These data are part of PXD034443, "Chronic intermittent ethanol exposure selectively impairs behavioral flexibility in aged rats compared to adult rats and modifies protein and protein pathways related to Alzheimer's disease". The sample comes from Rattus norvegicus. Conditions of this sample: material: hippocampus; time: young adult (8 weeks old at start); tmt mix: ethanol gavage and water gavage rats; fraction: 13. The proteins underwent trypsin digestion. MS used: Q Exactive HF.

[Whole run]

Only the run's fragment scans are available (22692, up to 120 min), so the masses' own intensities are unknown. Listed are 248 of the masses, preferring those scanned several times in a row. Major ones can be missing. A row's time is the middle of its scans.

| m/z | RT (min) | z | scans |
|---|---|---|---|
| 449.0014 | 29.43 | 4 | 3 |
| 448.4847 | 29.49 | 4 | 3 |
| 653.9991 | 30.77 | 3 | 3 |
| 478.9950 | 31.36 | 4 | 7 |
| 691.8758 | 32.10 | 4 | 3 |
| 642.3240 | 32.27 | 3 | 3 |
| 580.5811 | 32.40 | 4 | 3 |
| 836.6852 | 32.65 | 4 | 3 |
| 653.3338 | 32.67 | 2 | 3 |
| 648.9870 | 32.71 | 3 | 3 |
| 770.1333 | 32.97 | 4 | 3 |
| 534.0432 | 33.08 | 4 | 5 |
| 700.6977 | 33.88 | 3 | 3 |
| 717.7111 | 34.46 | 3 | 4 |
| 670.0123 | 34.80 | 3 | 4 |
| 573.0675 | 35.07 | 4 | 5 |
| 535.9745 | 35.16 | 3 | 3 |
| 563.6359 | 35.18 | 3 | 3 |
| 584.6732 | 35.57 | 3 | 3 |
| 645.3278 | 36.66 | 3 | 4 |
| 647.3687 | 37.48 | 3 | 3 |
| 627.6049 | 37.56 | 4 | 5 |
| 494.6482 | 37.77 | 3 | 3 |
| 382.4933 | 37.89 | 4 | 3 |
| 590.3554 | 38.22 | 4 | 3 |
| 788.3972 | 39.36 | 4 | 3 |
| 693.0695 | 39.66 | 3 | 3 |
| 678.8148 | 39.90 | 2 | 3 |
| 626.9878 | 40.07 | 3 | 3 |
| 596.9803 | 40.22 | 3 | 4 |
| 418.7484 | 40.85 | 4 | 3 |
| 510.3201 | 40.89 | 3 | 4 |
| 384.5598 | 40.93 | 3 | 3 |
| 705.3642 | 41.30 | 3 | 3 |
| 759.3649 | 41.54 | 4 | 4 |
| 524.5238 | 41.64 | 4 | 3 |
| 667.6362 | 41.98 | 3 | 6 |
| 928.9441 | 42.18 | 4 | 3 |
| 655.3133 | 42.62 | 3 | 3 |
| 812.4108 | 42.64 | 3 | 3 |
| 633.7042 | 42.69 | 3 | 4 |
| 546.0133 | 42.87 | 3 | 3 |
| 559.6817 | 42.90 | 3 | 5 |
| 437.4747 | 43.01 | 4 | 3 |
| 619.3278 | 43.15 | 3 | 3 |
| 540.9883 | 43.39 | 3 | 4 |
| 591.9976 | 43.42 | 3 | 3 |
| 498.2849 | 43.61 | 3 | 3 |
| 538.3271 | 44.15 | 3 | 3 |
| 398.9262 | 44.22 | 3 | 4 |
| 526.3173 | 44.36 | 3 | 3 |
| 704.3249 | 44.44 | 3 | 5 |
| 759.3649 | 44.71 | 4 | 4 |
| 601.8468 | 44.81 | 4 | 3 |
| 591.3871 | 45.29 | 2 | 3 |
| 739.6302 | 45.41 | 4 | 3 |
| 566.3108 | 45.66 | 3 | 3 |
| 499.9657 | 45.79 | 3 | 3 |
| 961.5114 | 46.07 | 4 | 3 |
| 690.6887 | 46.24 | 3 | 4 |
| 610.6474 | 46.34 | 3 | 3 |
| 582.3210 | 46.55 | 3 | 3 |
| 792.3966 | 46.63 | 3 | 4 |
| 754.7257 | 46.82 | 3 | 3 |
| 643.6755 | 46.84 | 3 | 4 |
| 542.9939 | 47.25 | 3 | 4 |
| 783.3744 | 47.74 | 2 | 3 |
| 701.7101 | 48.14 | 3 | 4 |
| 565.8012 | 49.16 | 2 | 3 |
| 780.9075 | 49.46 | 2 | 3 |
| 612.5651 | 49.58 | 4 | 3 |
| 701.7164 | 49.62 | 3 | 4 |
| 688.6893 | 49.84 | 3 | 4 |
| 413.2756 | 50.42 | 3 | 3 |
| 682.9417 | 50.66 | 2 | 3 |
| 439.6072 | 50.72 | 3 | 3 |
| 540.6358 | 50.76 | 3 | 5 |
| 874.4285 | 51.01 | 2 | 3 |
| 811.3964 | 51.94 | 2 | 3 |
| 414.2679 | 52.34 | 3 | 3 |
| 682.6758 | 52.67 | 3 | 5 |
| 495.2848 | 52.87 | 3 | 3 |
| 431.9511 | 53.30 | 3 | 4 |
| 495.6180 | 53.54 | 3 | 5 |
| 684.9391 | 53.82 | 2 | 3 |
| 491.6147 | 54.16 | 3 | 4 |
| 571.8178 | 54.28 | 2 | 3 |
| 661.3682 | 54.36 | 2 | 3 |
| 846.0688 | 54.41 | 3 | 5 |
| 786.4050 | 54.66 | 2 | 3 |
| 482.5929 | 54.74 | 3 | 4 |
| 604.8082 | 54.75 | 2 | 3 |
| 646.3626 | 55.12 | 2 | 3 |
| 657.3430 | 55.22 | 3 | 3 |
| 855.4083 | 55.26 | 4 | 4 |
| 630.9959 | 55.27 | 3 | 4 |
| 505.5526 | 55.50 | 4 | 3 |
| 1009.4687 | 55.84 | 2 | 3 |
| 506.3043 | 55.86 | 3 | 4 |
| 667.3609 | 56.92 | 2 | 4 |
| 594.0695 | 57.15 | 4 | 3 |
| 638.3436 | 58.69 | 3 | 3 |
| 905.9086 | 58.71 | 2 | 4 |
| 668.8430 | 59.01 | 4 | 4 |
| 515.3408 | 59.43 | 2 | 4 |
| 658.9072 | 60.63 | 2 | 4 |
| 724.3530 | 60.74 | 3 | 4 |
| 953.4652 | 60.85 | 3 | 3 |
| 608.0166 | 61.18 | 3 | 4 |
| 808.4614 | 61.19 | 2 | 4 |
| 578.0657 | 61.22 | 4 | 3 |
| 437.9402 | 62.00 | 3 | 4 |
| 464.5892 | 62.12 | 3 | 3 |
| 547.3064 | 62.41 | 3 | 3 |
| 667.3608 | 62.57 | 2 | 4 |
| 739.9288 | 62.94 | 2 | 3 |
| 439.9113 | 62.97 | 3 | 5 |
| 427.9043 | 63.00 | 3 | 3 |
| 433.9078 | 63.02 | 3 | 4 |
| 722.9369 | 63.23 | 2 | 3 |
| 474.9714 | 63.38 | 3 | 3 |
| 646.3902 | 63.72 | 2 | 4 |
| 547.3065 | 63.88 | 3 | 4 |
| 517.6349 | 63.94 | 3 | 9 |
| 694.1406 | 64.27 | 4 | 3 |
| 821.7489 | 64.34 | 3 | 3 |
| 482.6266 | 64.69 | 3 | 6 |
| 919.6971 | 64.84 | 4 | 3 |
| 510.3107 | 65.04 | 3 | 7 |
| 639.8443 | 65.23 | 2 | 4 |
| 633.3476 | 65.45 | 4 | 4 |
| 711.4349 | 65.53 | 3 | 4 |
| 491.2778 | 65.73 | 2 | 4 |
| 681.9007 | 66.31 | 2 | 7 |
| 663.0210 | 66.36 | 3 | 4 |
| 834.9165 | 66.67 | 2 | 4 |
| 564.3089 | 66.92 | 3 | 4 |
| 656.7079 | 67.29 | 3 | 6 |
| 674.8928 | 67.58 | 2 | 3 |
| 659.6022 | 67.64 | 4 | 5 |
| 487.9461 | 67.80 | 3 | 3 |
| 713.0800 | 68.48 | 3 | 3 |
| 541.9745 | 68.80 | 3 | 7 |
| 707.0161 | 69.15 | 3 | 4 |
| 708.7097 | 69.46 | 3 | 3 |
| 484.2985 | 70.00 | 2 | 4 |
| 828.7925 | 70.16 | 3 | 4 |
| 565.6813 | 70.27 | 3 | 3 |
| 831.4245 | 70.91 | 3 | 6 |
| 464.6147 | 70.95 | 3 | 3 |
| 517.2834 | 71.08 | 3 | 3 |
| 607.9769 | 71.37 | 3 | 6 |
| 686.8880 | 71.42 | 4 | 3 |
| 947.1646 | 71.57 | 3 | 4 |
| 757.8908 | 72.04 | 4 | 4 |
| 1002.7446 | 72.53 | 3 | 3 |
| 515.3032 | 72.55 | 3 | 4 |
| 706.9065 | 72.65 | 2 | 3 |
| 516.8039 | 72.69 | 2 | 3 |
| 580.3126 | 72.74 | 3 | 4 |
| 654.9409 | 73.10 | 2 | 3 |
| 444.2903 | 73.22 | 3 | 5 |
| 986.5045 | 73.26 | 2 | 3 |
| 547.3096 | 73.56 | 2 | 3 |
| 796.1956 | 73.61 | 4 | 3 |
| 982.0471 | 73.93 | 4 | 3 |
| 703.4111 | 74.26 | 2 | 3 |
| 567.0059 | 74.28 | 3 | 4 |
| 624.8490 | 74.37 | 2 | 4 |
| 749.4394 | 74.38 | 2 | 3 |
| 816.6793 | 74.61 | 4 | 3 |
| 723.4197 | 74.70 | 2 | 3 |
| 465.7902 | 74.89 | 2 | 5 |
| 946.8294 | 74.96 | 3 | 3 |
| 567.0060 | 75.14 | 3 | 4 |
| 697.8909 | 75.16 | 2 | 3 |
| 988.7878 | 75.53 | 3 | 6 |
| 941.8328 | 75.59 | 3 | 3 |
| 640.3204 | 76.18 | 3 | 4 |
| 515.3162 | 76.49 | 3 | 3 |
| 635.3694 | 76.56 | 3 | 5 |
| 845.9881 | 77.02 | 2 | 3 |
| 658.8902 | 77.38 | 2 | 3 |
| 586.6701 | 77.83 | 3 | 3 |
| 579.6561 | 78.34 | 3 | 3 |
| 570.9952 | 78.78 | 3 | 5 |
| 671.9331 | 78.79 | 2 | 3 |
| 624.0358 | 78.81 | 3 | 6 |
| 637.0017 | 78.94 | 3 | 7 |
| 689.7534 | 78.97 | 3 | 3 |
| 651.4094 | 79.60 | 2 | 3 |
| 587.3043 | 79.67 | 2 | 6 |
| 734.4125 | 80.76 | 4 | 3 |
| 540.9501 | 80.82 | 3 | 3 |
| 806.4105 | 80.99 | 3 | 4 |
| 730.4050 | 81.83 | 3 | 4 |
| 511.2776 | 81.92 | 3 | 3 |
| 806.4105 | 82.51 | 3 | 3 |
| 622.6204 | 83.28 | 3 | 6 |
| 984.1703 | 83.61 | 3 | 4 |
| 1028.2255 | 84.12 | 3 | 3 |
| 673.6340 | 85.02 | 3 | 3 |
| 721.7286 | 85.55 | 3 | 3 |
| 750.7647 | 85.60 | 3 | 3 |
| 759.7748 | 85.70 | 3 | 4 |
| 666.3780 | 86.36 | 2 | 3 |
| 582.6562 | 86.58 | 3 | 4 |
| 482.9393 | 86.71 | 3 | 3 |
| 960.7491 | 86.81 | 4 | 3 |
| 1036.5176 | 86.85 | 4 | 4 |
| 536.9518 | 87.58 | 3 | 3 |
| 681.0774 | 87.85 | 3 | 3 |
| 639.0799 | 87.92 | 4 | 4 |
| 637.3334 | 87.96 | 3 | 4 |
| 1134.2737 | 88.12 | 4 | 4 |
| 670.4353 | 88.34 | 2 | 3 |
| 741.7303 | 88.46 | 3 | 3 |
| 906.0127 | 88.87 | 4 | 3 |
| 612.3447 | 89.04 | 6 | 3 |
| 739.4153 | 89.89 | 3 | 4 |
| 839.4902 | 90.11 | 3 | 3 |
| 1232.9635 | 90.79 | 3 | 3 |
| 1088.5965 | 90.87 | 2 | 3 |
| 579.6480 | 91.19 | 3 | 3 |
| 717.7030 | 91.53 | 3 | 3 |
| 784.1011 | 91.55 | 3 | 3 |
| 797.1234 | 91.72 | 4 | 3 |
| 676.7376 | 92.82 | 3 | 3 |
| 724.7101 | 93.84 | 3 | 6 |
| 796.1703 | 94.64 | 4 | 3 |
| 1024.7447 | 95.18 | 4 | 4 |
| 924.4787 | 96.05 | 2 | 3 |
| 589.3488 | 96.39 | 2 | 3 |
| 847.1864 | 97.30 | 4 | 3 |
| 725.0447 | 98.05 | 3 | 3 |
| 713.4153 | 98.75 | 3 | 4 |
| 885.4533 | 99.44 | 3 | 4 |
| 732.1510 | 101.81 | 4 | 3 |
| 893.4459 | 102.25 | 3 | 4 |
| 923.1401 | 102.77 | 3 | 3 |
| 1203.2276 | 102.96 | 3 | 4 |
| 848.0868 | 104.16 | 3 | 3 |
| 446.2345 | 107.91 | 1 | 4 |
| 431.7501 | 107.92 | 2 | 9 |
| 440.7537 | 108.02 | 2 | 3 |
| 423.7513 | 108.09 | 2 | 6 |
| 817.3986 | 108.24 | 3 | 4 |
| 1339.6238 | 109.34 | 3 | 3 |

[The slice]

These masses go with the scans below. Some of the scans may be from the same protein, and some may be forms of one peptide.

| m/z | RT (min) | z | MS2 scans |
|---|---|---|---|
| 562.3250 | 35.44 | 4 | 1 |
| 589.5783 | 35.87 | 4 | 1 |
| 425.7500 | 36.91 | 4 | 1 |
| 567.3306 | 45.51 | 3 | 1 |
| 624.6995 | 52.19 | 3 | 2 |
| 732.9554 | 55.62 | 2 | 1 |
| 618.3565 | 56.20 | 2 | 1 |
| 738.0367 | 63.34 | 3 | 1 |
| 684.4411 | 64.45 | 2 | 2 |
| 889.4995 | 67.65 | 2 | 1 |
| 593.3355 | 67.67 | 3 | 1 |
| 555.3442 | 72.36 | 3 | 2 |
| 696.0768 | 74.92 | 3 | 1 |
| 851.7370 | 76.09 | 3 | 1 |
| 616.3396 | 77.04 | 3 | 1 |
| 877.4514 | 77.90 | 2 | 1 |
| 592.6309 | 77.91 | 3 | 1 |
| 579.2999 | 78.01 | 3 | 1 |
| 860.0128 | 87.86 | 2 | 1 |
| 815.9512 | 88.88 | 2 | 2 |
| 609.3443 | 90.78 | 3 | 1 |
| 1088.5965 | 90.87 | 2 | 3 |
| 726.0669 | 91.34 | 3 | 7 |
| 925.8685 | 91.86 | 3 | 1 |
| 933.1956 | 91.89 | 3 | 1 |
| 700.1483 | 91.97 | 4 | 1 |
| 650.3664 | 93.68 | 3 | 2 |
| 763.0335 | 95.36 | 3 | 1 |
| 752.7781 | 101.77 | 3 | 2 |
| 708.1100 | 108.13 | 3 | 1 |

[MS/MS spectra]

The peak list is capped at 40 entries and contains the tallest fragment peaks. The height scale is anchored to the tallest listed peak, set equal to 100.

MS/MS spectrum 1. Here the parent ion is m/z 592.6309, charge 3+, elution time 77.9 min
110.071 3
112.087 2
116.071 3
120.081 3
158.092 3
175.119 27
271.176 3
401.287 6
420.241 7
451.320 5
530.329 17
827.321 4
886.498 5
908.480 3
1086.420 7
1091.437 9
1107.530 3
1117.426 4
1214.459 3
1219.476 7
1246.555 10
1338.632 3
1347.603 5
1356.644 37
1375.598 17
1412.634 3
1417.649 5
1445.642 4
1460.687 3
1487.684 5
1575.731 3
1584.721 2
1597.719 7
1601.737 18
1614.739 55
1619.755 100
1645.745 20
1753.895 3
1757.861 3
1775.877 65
Call: [TMTpro]-DMTSEQLDEILR, carrying a sodium ion in place of a proton (+21.982 Da) at an undetermined site
Confidence: low, 40%
Alternatives: n/a
Ion assignments:
R-NH3 immonium	112.087
y1-NH3	158.092
y1	175.119
y2-NH3	271.176
y3	401.287
b1	420.241
y4	530.329
y7	886.498
y9-NH3	1107.530
b8	1246.555
y11-H2O	1338.632
a9	1347.603
y11	1356.644
b9	1375.598
precursor	1775.877

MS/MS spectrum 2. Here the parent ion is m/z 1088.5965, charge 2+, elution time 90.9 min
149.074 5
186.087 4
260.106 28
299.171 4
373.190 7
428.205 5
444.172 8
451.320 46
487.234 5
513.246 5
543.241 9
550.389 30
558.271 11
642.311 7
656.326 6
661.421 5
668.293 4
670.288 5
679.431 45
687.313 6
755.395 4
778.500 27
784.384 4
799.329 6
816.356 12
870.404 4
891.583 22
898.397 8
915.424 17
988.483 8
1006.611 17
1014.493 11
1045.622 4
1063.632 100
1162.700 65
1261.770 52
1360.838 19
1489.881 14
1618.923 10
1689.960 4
Call: MQINAEEVVVGDLVEVK[TMTpro]
Confidence: high, 99%
Alternatives: n/a
Ion assignments:
int(NA)	186.087
b2	260.106
int(INA)	299.171
b3	373.190
int(NAEE)	444.172
y1	451.320
b4	487.234
y2	550.389
b5	558.271
y3-H2O	661.421
b6-NH3	670.288
y3	679.431
b6	687.313
y4	778.500
b7-NH3	799.329
b7	816.356
y5	891.583
b8-NH3	898.397
b8	915.424
y6	1006.611
b9	1014.493
y7-H2O	1045.622
y7	1063.632
y8	1162.700
y9	1261.770
y10	1360.838
y11	1489.881
y12	1618.923
y13	1689.960

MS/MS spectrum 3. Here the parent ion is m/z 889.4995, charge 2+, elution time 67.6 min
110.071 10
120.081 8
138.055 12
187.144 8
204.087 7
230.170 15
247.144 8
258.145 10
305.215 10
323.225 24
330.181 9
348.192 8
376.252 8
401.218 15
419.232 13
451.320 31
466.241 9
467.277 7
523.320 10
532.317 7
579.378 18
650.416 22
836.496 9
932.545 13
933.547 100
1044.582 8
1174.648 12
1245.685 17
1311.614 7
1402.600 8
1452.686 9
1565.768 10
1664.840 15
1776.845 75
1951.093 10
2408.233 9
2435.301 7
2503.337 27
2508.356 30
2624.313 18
Call: VFTAIANQPWAQK[TMTpro]
Confidence: high, 99%
Alternatives: n/a
Ion assignments:
F immonium	120.081
b2	247.144
whole tag	305.215
b3-H2O	330.181
b3	348.192
b4-H2O	401.218
b4	419.232
y1	451.320
b5	532.317
y2	579.378
y3	650.416
y4	836.496
y5	933.547
y6-NH3	1044.582

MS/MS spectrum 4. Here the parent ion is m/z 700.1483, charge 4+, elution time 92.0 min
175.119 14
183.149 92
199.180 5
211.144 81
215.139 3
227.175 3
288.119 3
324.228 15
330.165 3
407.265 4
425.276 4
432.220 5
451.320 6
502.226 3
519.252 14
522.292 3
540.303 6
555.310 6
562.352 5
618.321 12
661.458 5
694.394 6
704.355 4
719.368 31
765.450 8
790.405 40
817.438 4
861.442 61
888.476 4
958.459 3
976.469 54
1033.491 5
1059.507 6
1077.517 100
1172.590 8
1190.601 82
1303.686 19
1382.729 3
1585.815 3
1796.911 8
Call: [TMTpro]-YSPLITINENNPNLINPIK[TMTpro] with a sodium ion in place of a proton (+21.982 Da) (unlocalised)
Confidence: low, 40%
Alternatives: n/a
Ion assignments:
y1	451.320
b2	555.310
y3	661.458
b4	765.450
b11	1585.815
b13	1796.911

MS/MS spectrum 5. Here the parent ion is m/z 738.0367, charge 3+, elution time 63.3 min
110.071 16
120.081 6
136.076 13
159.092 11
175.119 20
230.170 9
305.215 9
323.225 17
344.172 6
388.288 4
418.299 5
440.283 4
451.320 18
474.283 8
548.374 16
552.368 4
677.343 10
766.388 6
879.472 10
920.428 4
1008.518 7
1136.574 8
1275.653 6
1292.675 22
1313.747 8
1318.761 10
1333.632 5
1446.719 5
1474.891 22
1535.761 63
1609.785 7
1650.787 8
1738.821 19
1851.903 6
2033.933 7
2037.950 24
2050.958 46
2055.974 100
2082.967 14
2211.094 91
Call: [TMTpro]-QEDGADRQELYELWR
Confidence: high, 99%
Alternatives: n/a
Ion assignments:
Y immonium	136.076
W immonium	159.092
y1	175.119
whole tag	305.215
y2-NH3	344.172
y3	474.283
b3	677.343
y5	766.388
y6	879.472
b6	920.428
y7	1008.518
y8	1136.574
y9-NH3	1275.653
y9	1292.675
b9	1333.632
b10	1446.719
y12	1535.761
b11	1609.785
y13	1650.787
b12	1738.821
b13	1851.903

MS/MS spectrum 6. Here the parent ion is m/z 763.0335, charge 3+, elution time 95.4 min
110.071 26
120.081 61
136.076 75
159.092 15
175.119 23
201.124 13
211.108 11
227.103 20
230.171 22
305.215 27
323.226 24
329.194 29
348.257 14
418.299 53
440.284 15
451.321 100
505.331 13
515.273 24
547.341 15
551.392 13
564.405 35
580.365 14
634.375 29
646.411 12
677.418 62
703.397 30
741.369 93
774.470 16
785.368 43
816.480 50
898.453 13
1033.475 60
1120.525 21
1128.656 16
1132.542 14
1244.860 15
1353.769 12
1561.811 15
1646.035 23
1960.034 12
Call: [TMTpro]-LSEC[Trioxidation]LQEVYEPEWPGR
Confidence: fairly high, 90%
Alternatives: n/a
Ion assignments:
Y immonium	136.076
W immonium	159.092
y1	175.119
int(EP)	227.103
whole tag	305.215
y3	329.194
b1	418.299
b2	505.331
y4	515.273
b3	634.375
y6	741.369
b4	785.368
b5	898.453
y8	1033.475
y9	1132.542

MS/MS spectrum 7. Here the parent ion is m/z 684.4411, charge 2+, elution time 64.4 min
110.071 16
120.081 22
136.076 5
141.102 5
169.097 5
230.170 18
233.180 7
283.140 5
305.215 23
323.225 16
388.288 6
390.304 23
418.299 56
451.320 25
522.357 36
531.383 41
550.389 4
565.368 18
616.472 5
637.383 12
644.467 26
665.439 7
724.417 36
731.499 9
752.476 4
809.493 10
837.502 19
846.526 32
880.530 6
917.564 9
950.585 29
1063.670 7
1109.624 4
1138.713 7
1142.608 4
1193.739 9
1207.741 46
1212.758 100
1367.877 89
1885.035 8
Call: [TMTpro]-ILISDAK[TMTpro]
Confidence: high, 99%
Alternatives: n/a
Ion assignments:
whole tag	305.215
a1	390.304
b1	418.299
y1	451.320
y2	522.357
b2	531.383
a3	616.472
y3	637.383
b3	644.467
y4	724.417
b4	731.499
y5	837.502
b5	846.526
b6	917.564
y6	950.585
precursor	1367.877

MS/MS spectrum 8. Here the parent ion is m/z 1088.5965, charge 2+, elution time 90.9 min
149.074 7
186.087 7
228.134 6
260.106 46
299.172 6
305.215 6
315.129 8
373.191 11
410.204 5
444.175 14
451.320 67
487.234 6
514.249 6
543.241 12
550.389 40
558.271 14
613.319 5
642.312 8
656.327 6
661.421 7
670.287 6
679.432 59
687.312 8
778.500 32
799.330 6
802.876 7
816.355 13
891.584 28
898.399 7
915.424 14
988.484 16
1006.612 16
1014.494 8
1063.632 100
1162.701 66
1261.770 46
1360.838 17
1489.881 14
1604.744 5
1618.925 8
Same precursor as scan 2 and at about the same time. Recurring here: scan 2's y5, y6, y7, y8, y9, y10, y11 and y12.
Call: MQINAEEVVVGDLVEVK[TMTpro]
Confidence: high, 99%
Alternatives: n/a
Ion assignments:
int(NA)	186.087
int(IN)	228.134
b2	260.106
int(INA)	299.172
whole tag	305.215
int(NAE)	315.129
b3	373.191
int(NAEE)	444.175
y1	451.320
b4	487.234
y2	550.389
b5	558.271
y3-H2O	661.421
b6-NH3	670.287
y3	679.432
b6	687.312
y4	778.500
b7-NH3	799.330
b7	816.355
y5	891.584
b8-NH3	898.399
b8	915.424
y6	1006.612
b9	1014.494
y7	1063.632
y8	1162.701
y9	1261.770
y10	1360.838
y11	1489.881
y12	1618.925

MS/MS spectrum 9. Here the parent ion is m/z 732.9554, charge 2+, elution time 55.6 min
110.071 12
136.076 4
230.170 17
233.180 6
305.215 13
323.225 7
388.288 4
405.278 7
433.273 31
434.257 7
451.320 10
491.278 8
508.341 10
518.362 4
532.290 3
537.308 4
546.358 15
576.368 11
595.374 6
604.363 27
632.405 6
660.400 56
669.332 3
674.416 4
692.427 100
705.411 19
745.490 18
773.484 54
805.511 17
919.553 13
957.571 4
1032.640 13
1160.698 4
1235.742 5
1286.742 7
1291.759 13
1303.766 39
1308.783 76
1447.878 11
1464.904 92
Call: [TMTpro]-QLNLPSGK[TMTpro]
Confidence: high, 99%
Alternatives: n/a
Ion assignments:
whole tag	305.215
a1	405.278
b1	433.273
y1	451.320
y2	508.341
a2	518.362
b2	546.358
y3	595.374
a3	632.405
b3	660.400
y4-H2O	674.416
y4	692.427
a4	745.490
b4	773.484
y5	805.511
y6	919.553
b6	957.571
y7	1032.640
precursor	1464.904

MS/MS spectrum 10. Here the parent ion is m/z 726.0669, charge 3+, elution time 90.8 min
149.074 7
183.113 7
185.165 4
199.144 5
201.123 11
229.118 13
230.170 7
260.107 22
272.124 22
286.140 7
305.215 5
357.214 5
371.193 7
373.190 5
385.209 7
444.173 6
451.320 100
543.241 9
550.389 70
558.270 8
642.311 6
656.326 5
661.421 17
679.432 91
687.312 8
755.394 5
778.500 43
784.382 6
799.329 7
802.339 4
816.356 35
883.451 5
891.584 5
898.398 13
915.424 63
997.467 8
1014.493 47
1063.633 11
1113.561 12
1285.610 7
The same neutral mass as scan 2, in a different charge state and at about the same time. Recurring here: scan 2's b8, b9, y1, y2, y3, y4, y5 and y7.
Call: MQINAEEVVVGDLVEVK[TMTpro]
Confidence: high, 99%
Alternatives: n/a
Ion assignments:
int(VV)	199.144
int(EV-CO)	201.123
int(EV)	229.118
b2	260.107
int(VGD)	272.124
int(GDL)	286.140
whole tag	305.215
int(VVGD)	371.193
b3	373.190
int(VGDL)	385.209
int(NAEE)	444.173
y1	451.320
y2	550.389
b5	558.270
y3-H2O	661.421
y3	679.432
b6	687.312
y4	778.500
b7-NH3	799.329
b7	816.356
y5	891.584
b8-NH3	898.398
b8	915.424
b9-NH3	997.467
b9	1014.493
y7	1063.633
b10	1113.561
b12	1285.610

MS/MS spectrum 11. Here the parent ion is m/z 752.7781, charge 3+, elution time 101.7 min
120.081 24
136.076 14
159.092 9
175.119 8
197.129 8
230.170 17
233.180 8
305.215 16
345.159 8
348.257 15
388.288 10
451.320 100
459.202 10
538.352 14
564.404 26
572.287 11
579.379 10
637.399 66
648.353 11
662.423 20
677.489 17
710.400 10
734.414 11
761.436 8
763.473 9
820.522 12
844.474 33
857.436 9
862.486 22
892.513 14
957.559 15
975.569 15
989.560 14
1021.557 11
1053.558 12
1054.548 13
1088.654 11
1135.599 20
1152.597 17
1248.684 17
Call: [TMTpro]-MLITEENLMTVIIK[TMTpro]
Confidence: high, 99%
Alternatives: n/a
Ion assignments:
whole tag	305.215
y1	451.320
y2	564.404
b3	662.423
y3	677.489
b4	763.473
b5	892.513
b6	1021.557
b7	1135.599
b8	1248.684

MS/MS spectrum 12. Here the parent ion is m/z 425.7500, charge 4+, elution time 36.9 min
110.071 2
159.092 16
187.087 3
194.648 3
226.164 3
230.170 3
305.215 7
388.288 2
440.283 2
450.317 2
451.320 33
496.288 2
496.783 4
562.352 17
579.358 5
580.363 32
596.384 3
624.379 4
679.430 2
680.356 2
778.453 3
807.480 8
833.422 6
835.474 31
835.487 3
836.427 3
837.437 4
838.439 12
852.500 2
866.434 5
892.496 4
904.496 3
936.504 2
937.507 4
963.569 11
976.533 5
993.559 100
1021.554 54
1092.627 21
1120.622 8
Call: [TMTpro]-RYPGGWVEK[TMTpro]
Confidence: high, 99%
Alternatives: n/a
Ion assignments:
W immonium	159.092
y1++	226.164
whole tag	305.215
y1	451.320
y2-H2O	562.352
y2	580.363
a2	596.384
b2	624.379
y3	679.430
b4	778.453
a5	807.480
b5	835.474
a6	993.559
b6	1021.554
a7	1092.627
b7	1120.622

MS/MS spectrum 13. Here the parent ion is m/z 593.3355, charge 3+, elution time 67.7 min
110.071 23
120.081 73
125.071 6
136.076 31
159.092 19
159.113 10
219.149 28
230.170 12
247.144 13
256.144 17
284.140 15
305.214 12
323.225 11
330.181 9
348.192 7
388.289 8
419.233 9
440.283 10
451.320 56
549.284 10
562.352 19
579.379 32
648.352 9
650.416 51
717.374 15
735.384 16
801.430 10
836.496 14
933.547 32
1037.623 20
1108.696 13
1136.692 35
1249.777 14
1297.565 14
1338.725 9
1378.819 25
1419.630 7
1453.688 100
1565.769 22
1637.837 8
The same neutral mass as scan 3, at another charge and at about the same time. The peaks in common include that scan's b2, b3, b4, y1, y2, y3, y4 and y5.
Call: VFTAIANQPWAQK[TMTpro]
Confidence: high, 99%
Alternatives: n/a
Ion assignments:
F immonium	120.081
W immonium	159.092
a2	219.149
b2	247.144
int(PW-CO)	256.144
int(PW)	284.140
whole tag	305.214
b3-H2O	330.181
b3	348.192
b4	419.233
y1	451.320
y2-NH3	562.352
y2	579.379
y3	650.416
y4	836.496
y5	933.547

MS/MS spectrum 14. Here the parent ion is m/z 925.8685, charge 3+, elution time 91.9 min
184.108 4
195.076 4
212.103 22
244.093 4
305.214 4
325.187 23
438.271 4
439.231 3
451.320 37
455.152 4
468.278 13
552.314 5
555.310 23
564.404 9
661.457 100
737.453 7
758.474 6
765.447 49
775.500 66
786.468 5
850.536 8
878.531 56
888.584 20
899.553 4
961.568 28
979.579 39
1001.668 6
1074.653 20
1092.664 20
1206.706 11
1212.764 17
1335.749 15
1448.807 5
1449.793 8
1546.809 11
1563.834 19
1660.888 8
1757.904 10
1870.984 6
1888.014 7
Call: [TMTpro]-YSPLITINENNPNLINPIK[TMTpro]
Confidence: high, 99%
Alternatives: n/a
Ion assignments:
int(NP-CO)	184.108
int(NP)	212.103
int(NE)	244.093
whole tag	305.214
int(PNL)	325.187
int(PNLI)	438.271
int(NPNL)	439.231
y1	451.320
b1	468.278
int(PNLIN)	552.314
b2	555.310
y2	564.404
y3	661.457
a4	737.453
y4-NH3	758.474
b4	765.447
y4	775.500
a5	850.536
b5	878.531
y5	888.584
b6-H2O	961.568
b6	979.579
y6	1001.668
b7-H2O	1074.653
b7	1092.664
b8	1206.706
y8	1212.764
b9	1335.749
b10	1449.793
b11-NH3	1546.809
b11	1563.834
b12	1660.888
b13-NH3	1757.904
b14-NH3	1870.984
b14	1888.014

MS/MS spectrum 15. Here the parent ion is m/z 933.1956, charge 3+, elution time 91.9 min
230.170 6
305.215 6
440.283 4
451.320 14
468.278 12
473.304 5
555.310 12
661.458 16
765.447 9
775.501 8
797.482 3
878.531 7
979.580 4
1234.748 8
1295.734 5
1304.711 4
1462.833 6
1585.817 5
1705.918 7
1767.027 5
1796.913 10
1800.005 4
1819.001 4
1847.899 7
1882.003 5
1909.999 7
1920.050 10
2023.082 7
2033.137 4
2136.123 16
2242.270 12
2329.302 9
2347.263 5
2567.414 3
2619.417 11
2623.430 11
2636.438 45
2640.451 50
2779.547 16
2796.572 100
Compared with scan 14, the neutral mass is about 21.98 Da heavier. Shared peaks include scan 14's b1, b2, b4, b5, b6, y1, y3 and y4. Shifted by that mass: scan 14's b11 to 1585.817, b14 to 1909.999.
Call: [TMTpro]-YSPLITINENNPNLINPIK[TMTpro] plus a sodium ion in place of a proton (+21.982 Da), site not determined
Confidence: fairly high, 90%
Alternatives: n/a
Ion assignments:
whole tag	305.215
a1	440.283
y1	451.320
b1	468.278
b2	555.310
y3	661.458
b4	765.447
y4	775.501
b5	878.531
b6	979.580
b11	1585.817
y12	1705.918
b13	1796.913
y13	1819.001
a14	1882.003
b14	1909.999
y14	1920.050
b15	2023.082
y15	2033.137
b18	2347.263

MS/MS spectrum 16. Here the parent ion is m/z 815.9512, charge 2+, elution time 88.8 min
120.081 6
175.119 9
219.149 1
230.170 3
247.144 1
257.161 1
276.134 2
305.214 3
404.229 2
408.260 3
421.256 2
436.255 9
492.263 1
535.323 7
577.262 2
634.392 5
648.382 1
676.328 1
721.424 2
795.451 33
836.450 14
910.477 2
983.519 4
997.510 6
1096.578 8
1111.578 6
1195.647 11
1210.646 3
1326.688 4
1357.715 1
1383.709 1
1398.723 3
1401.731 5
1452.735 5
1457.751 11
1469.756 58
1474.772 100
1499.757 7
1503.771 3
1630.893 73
Call: [TMTpro]-MVVSDFQVFVR
Confidence: high, 99%
Alternatives: n/a
Ion assignments:
F immonium	120.081
y1	175.119
y2-NH3	257.161
whole tag	305.214
y3-NH3	404.229
a1	408.260
y3	421.256
b1	436.255
b2	535.323
b3	634.392
y5	648.382
b4	721.424
y6	795.451
b5	836.450
y7	910.477
b6	983.519
y8	997.510
y9	1096.578
b7	1111.578
y10	1195.647
b8	1210.646
b9	1357.715
precursor	1630.893

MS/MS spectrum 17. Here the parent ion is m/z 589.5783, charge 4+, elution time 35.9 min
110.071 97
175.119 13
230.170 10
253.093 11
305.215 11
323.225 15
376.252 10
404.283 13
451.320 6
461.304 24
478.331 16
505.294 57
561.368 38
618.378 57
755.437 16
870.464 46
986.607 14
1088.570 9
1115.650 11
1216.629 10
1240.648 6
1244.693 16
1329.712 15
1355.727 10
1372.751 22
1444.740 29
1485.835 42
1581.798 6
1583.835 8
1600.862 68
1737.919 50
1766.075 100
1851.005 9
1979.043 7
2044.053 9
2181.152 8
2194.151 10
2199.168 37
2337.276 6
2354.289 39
Call: [TMTpro]-AEIHDLQEEHIK[TMTpro]ER
Confidence: high, 99%
Alternatives: n/a
Ion assignments:
H immonium	110.071
y1	175.119
int(HD)	253.093
whole tag	305.215
b1	376.252
b2	505.294
b3	618.378
b4	755.437
b5	870.464
y5	986.607
y6	1115.650
b8	1240.648
y7	1244.693
y8-NH3	1355.727
y8	1372.751
y9	1485.835
y10-NH3	1583.835
y10	1600.862
y11	1737.919
y12	1851.005

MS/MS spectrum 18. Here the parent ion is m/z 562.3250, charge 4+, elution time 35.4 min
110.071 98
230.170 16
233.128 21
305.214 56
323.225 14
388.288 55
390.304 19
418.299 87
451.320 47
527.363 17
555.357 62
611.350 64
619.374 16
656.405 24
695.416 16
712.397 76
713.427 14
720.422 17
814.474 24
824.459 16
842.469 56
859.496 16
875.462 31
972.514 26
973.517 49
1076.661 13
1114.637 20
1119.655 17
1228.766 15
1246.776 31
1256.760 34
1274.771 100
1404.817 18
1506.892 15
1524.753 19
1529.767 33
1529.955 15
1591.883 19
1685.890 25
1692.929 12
Call: [TMTpro]-IHTGEK[TMTpro]PYTC[Carbamidomethyl]K[TMTpro]
Confidence: low, 50%
Alternatives: [TMTpro]-LHTGEK[TMTpro]PYTC[Carbamidomethyl]K[TMTpro] - low, 50%
Ion assignments, taking the likeliest candidate:
H immonium	110.071
whole tag	305.214
a1	390.304
b1	418.299
y1	451.320
a2	527.363
b2	555.357
y2	611.350
int(GEK[TMTpro])	619.374
b3	656.405
b4-H2O	695.416
y3	712.397
b4	713.427
int(TGEK[TMTpro])	720.422
a5	814.474
b5-H2O	824.459
b5	842.469
y4	875.462
y5	972.514
a6	1246.776
b6-H2O	1256.760
b6	1274.771
y6	1404.817

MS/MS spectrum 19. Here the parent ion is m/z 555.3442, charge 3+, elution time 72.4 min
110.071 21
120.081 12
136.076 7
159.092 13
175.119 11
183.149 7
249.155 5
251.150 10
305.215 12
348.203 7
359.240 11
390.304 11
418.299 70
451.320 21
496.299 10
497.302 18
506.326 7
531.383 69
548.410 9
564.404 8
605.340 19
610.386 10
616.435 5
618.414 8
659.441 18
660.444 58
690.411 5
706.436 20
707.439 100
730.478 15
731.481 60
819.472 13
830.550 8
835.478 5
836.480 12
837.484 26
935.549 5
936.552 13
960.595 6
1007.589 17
Call: [TMTpro]-LLQAVEPIHLAR
Confidence: high, 99%
Alternatives: n/a
Ion assignments:
H immonium	110.071
y1	175.119
whole tag	305.215
int(PIH)	348.203
y3	359.240
a1	390.304
b1	418.299
y4	496.299
b2	531.383
b3	659.441
y6	706.436
b4	730.478
y7	835.478

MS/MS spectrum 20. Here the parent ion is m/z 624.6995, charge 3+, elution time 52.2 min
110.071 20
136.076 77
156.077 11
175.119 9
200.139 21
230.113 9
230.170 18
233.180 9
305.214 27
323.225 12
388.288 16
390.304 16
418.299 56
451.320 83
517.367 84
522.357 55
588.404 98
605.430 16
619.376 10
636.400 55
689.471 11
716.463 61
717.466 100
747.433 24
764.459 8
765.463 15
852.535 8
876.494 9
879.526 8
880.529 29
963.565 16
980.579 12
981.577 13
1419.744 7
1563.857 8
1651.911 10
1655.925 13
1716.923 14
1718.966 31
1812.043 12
Call: [TMTpro]-IVAQYTQQNAK[TMTpro]
Confidence: high, 99%
Alternatives: n/a
Ion assignments:
Y immonium	136.076
int(TQ)	230.113
whole tag	305.214
a1	390.304
b1	418.299
y1	451.320
b2	517.367
y2	522.357
b3	588.404
y3-NH3	619.376
y3	636.400
b4	716.463
y4-NH3	747.433
y4	764.459
b5	879.526
b6	980.579
b6 isotope	981.577

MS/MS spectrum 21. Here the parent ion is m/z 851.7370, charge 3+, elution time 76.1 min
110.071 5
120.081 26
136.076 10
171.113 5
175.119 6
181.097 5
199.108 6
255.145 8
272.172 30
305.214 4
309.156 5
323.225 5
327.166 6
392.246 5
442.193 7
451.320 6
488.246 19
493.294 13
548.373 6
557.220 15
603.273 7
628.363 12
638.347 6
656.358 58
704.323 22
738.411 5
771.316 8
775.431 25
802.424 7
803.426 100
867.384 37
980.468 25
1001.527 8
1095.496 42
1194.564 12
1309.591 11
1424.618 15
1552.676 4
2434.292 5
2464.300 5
Call: [TMTpro]-STYFPTQDDVDLYTDSEPR
Confidence: high, 99%
Alternatives: n/a
Ion assignments:
F immonium	120.081
Y immonium	136.076
int(PT-CO)	171.113
y1	175.119
int(PT-H2O)	181.097
int(PT)	199.108
y2-NH3	255.145
y2	272.172
whole tag	305.214
int(PTQ-H2O)	309.156
int(PTQ)	327.166
b1	392.246
int(PTQD)	442.193
y4	488.246
b2	493.294
int(PTQDD)	557.220
y5	603.273
a3	628.363
b3-H2O	638.347
b3	656.358
y6	704.323
a4	775.431
b4	803.426
y7	867.384
y8	980.468
b6	1001.527
y9	1095.496
y10	1194.564
y11	1309.591
y12	1424.618
y13	1552.676

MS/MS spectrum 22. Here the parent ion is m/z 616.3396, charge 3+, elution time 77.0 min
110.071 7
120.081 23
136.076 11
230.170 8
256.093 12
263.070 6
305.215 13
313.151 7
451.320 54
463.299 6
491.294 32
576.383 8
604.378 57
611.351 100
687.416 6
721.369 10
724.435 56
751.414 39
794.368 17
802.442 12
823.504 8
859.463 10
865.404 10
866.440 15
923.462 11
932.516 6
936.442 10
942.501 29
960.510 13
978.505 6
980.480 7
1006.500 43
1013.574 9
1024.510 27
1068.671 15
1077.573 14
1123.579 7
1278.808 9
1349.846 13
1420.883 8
Call: [TMTpro]-WLM[Oxidation]DGTVLC[Carbamidomethyl]K[TMTpro]
Confidence: high, 99%
Alternatives: n/a
Ion assignments:
int(M[Oxidation]D)	263.070
whole tag	305.215
y1	451.320
a1	463.299
b1	491.294
a2	576.383
b2	604.378
y2	611.351
b3-CH4SO	687.416
y3	724.435
b3	751.414
b4-CH4SO	802.442
y4	823.504
b5-CH4SO	859.463
b4	866.440
b5	923.462
b6-CH4SO	960.510
b6-H2O	1006.500
b6	1024.510
b7	1123.579

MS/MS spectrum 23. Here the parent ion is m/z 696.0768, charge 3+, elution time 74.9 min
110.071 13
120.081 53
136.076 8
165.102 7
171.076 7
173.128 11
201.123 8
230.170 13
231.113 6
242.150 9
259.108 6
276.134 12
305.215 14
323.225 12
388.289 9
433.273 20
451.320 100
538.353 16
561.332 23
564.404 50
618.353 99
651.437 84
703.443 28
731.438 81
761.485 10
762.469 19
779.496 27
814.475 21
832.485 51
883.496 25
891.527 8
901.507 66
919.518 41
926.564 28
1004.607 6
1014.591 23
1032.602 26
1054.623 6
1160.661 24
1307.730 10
Call: [TMTpro]-QQGITSLQFQSLK[TMTpro]
Confidence: high, 99%
Alternatives: n/a
Ion assignments:
F immonium	120.081
int(SL-CO)	173.128
int(SL)	201.123
int(LQ)	242.150
int(QF)	276.134
whole tag	305.215
b1	433.273
y1	451.320
b2	561.332
y2	564.404
b3	618.353
y3	651.437
a4	703.443
b4	731.438
y4-H2O	761.485
y4-NH3	762.469
y4	779.496
b5-H2O	814.475
b5	832.485
a6	891.527
b6-H2O	901.507
b6	919.518
y5	926.564
a7	1004.607
b7-H2O	1014.591
b7	1032.602
y6	1054.623
b8	1160.661
b9	1307.730

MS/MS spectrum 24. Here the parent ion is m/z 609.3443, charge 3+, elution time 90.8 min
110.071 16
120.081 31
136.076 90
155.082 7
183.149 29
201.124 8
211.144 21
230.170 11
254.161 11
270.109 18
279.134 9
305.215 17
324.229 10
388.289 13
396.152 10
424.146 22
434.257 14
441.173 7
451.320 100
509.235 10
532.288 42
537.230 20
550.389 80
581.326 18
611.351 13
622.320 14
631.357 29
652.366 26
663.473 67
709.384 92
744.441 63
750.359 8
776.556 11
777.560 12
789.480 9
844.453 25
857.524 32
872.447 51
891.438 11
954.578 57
Call: [TMTpro]-EFAGYPLLVPRPY
Confidence: high, 99%
Alternatives: n/a
Ion assignments:
F immonium	120.081
Y immonium	136.076
int(PL-CO)	183.149
int(PL)	211.144
int(PR)	254.161
y2	279.134
whole tag	305.215
int(PLL)	324.229
b1	434.257
y4	532.288
b2	581.326
y5	631.357
b3	652.366
b4	709.384
y6	744.441
a5	844.453
y7	857.524
b5	872.447
y8	954.578

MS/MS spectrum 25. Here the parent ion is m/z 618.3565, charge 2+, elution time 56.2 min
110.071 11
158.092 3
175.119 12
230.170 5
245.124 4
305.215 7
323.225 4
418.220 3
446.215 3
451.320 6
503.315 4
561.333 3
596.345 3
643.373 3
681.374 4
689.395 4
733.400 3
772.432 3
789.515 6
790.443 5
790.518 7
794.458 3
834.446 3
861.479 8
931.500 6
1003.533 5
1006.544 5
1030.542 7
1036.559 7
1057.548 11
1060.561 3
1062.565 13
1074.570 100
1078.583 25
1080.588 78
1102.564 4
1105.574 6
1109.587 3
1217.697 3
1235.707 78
Call: [TMTpro]-PTWTALSR
Confidence: fairly high, 90%
Alternatives: n/a
Ion assignments:
y1-NH3	158.092
y1	175.119
y2-NH3	245.124
whole tag	305.215
b2	503.315
b3	689.395
y6	733.400
b4-H2O	772.432
b4	790.443
y7	834.446
b5	861.479
precursor	1235.707

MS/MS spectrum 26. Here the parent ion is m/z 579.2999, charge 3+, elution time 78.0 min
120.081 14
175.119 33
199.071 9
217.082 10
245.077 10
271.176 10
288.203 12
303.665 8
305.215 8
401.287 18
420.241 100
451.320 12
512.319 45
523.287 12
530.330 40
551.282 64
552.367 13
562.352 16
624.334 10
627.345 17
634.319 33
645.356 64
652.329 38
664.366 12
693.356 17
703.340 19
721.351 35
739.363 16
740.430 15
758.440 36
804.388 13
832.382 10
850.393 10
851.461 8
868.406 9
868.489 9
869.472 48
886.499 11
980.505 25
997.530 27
Call: [TMTpro]-DMTSE[Dehydrated]QLDEILR
Confidence: low, 55%
Alternatives: [TMTpro]-DMTS[Dehydrated]EQLDEILR - very low, 30%
Ion assignments, taking the likeliest candidate:
y1	175.119
int(SE[Dehydrated])	199.071
int(DE-CO)	217.082
int(DE)	245.077
y2-NH3	271.176
y2	288.203
whole tag	305.215
y3	401.287
b1	420.241
y4-H2O	512.319
a2	523.287
y4	530.330
b2	551.282
a3	624.334
y5-H2O	627.345
b3-H2O	634.319
y5	645.356
b3	652.329
b4-H2O	721.351
b4	739.363
y6-H2O	740.430
y6	758.440
b5-H2O	832.382
b5	850.393
y7-H2O	868.489
y7-NH3	869.472
y7	886.499
y8-NH3	980.505
y8	997.530

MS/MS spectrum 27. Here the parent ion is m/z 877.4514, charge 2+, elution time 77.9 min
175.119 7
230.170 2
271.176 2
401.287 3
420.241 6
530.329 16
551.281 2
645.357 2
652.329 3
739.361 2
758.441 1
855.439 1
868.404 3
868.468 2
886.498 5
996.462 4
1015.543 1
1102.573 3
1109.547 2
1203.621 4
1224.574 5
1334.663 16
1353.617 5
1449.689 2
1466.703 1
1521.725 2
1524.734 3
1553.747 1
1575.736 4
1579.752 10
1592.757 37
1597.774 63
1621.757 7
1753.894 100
Call: [TMTpro]-DMTSEQLDEILR
Confidence: high, 99%
Alternatives: n/a
Ion assignments:
y1	175.119
y2-NH3	271.176
y3	401.287
b1	420.241
y4	530.329
b2	551.281
y5	645.357
b3	652.329
b4	739.361
y6	758.441
b5	868.404
y7	886.498
b6	996.462
y8	1015.543
y9	1102.573
b7	1109.547
y10	1203.621
b8	1224.574
y11	1334.663
b9	1353.617
b10	1466.703
precursor	1753.894

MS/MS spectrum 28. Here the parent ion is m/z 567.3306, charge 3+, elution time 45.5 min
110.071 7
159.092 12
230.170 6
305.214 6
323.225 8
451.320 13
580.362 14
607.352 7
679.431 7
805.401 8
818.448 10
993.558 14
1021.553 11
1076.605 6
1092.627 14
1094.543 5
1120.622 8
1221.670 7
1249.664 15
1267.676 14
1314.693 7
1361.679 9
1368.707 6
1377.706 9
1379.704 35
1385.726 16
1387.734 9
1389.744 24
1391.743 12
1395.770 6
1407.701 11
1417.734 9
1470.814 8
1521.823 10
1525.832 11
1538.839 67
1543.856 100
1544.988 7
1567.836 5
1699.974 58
The same neutral mass as scan 12, in a different charge state, but 9 min later. The peaks in common include that scan's b6, b7, y1, y2 and y3.
Call: [TMTpro]-RYPGGWVEK[TMTpro]
Confidence: high, 99%
Alternatives: n/a
Ion assignments:
W immonium	159.092
whole tag	305.214
y1	451.320
y2	580.362
b2-NH3	607.352
y3	679.431
b5-NH3	818.448
a6	993.558
b6	1021.553
y7	1076.605
a7	1092.627
b7	1120.622
a8	1221.670
b8	1249.664
precursor	1699.974

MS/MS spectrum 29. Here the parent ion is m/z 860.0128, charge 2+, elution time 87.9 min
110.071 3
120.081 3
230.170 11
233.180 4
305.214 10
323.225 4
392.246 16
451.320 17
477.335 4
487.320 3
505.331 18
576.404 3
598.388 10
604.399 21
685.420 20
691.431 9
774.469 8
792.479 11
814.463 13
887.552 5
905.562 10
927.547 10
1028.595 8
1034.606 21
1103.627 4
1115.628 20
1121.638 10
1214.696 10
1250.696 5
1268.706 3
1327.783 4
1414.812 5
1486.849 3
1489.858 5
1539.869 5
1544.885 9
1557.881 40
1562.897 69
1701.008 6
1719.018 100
Call: [TMTpro]-SIVSTLESFK[TMTpro]
Confidence: high, 99%
Alternatives: n/a
Ion assignments:
F immonium	120.081
whole tag	305.214
b1	392.246
y1	451.320
a2	477.335
b2-H2O	487.320
b2	505.331
a3	576.404
y2	598.388
b3	604.399
y3	685.420
b4	691.431
b5-H2O	774.469
b5	792.479
y4	814.463
b6-H2O	887.552
b6	905.562
y5	927.547
y6	1028.595
b7	1034.606
b8-H2O	1103.627
y7	1115.628
b8	1121.638
y8	1214.696
b9-H2O	1250.696
b9	1268.706
y9	1327.783
precursor	1719.018

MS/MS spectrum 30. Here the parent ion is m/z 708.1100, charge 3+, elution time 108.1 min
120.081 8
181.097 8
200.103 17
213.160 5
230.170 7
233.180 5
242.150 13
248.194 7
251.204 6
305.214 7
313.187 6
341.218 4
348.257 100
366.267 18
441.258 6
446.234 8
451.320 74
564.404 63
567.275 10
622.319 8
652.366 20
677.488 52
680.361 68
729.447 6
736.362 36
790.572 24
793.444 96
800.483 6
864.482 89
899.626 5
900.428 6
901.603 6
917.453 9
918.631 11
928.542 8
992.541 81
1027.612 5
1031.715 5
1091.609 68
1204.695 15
Call: [TMTpro]-M[Oxidation]DILAQVLQILLK[TMTpro]
Confidence: high, 99%
Alternatives: n/a
Ion assignments:
int(AQ)	200.103
int(VL)	213.160
int(LQ)	242.150
whole tag	305.214
int(LAQ)	313.187
int(QVL)	341.218
y1	451.320
y2	564.404
b2	567.275
a3	652.366
y3	677.488
b3	680.361
b4-CH4SO	729.447
y4	790.572
b4	793.444
b5-CH4SO	800.483
b5	864.482
y5-NH3	901.603
y5	918.631
b6-CH4SO	928.542
b6	992.541
b7-CH4SO	1027.612
y6	1031.715
b7	1091.609
b8	1204.695

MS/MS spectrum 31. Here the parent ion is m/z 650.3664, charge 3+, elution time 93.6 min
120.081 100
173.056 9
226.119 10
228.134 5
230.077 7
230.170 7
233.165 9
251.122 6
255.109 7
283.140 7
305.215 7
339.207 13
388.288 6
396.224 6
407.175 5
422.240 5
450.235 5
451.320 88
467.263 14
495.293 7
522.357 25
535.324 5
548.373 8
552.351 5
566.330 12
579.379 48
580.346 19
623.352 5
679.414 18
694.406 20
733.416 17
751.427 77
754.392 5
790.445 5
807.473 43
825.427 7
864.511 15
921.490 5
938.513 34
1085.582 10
Call: LAGPQLVQMFIGDGAK[TMTpro]
Confidence: high, 99%
Alternatives: n/a
Ion assignments:
F immonium	120.081
int(GD)	173.056
int(PQ)	226.119
int(VQ)	228.134
int(GDG)	230.077
int(GPQ)	283.140
whole tag	305.215
int(GPQL)	396.224
int(QMF)	407.175
b5-NH3	450.235
y1	451.320
b5	467.263
y2	522.357
a6	552.351
int(PQLVQ)	566.330
y3	579.379
b6	580.346
b7	679.414
y4	694.406
y5-H2O	733.416
y5	751.427
b8-NH3	790.445
b8	807.473
y6	864.511
b9-NH3	921.490
b9	938.513
b10	1085.582

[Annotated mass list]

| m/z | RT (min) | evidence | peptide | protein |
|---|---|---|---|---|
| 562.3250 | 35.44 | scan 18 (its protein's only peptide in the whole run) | [TMTpro]-IHTGEK[TMTpro]PYTC[Carbamidomethyl]K[TMTpro] (I or L uncertain) | a variant or close relative of Zfp748 (rests on one peptide) |
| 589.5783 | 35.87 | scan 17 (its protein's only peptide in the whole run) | [TMTpro]-AEIHDLQEEHIK[TMTpro]ER | Kif3b (rests on one peptide) |
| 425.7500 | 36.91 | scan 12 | [TMTpro]-RYPGGWVEK[TMTpro] | Atp1a2 |
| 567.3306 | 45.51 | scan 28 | [TMTpro]-RYPGGWVEK[TMTpro] | Atp1a2 |
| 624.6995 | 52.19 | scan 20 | [TMTpro]-IVAQYTQQNAK[TMTpro] | Skic3 |
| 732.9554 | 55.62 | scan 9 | [TMTpro]-QLNLPSGK[TMTpro] | Atp1a2 |
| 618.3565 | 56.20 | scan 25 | [TMTpro]-PTWTALSR | Atp1a2 |
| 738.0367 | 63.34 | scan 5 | [TMTpro]-QEDGADRQELYELWR | Skic3 |
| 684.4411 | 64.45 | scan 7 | [TMTpro]-ILISDAK[TMTpro] | Peak1 |
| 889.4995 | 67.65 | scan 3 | VFTAIANQPWAQK[TMTpro] | Psmd5 |
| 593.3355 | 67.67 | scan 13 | VFTAIANQPWAQK[TMTpro] | Psmd5 |
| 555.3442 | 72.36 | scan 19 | [TMTpro]-LLQAVEPIHLAR | Psmd5 |
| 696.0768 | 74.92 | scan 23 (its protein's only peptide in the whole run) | [TMTpro]-QQGITSLQFQSLK[TMTpro] | Erbb4 (rests on one peptide) |
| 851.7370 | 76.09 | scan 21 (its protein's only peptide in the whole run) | [TMTpro]-STYFPTQDDVDLYTDSEPR | Spata2 (rests on one peptide) |
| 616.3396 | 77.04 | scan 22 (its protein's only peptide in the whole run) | [TMTpro]-WLM[Oxidation]DGTVLC[Carbamidomethyl]K[TMTpro] | Tagln3 (rests on one peptide) |
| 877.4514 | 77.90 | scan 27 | [TMTpro]-DMTSEQLDEILR | Atp1a2 |
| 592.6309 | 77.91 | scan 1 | [TMTpro]-DMTSEQLDEILR plus a sodium ion in place of a proton (+21.982 Da), site not determined (only a guess) | Atp1a2, if the peptide is right |
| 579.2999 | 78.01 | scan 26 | [TMTpro]-DMTSE[Dehydrated]QLDEILR (site uncertain) | Atp1a2 |
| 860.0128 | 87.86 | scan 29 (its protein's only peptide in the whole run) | [TMTpro]-SIVSTLESFK[TMTpro] | Katnal1 (rests on one peptide) |
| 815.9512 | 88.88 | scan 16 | [TMTpro]-MVVSDFQVFVR | Mgll |
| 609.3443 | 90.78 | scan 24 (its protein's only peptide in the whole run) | [TMTpro]-EFAGYPLLVPRPY | Elfn2 (rests on one peptide) |
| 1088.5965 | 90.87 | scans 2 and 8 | MQINAEEVVVGDLVEVK[TMTpro] | Atp1a2 |
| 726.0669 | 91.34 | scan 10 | MQINAEEVVVGDLVEVK[TMTpro] | Atp1a2 |
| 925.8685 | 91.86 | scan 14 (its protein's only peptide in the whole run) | [TMTpro]-YSPLITINENNPNLINPIK[TMTpro] | Mt-nd5 (rests on one peptide) |
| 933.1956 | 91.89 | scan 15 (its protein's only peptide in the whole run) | [TMTpro]-YSPLITINENNPNLINPIK[TMTpro], carrying a sodium ion in place of a proton (+21.982 Da) at an undetermined site | Mt-nd5 (rests on one peptide) |
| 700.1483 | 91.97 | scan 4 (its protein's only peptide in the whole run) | [TMTpro]-YSPLITINENNPNLINPIK[TMTpro], carrying a sodium ion in place of a proton (+21.982 Da) at an undetermined site (only a guess) | Mt-nd5, if the peptide is right (rests on one peptide) |
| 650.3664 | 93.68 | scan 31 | LAGPQLVQMFIGDGAK[TMTpro] | Psmc3 |
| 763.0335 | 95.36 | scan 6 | [TMTpro]-LSEC[Trioxidation]LQEVYEPEWPGR | Bin1 |
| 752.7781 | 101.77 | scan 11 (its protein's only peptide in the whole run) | [TMTpro]-MLITEENLMTVIIK[TMTpro] | Ubr2 (rests on one peptide) |
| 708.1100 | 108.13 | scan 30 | [TMTpro]-M[Oxidation]DILAQVLQILLK[TMTpro] | Cul1 |

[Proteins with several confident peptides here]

- Scans 2, 8, 9, 10, 12, 25, 26, 27 and 28: 5 peptides of Sodium/potassium-transporting ATPase subunit alpha-2 (Atp1a2, P06686). These scans cover residues 176-192, 414-421, 554-561, 669-680 and 1008-1016 of its 1020 residues. Scan 1 may belong here too.
- Scans 3, 13 and 19: 2 peptides of 26S proteasome non-ATPase regulatory subunit 5 (Psmd5, G3V8G2). These scans cover residues 71-82 and 417-429 of its 504 residues.
- Scans 5 and 20: 2 peptides of SKI3 subunit of superkiller complex (Skic3, D3ZL50). These scans cover residues 147-161 and 1201-1211 of its 1563 residues.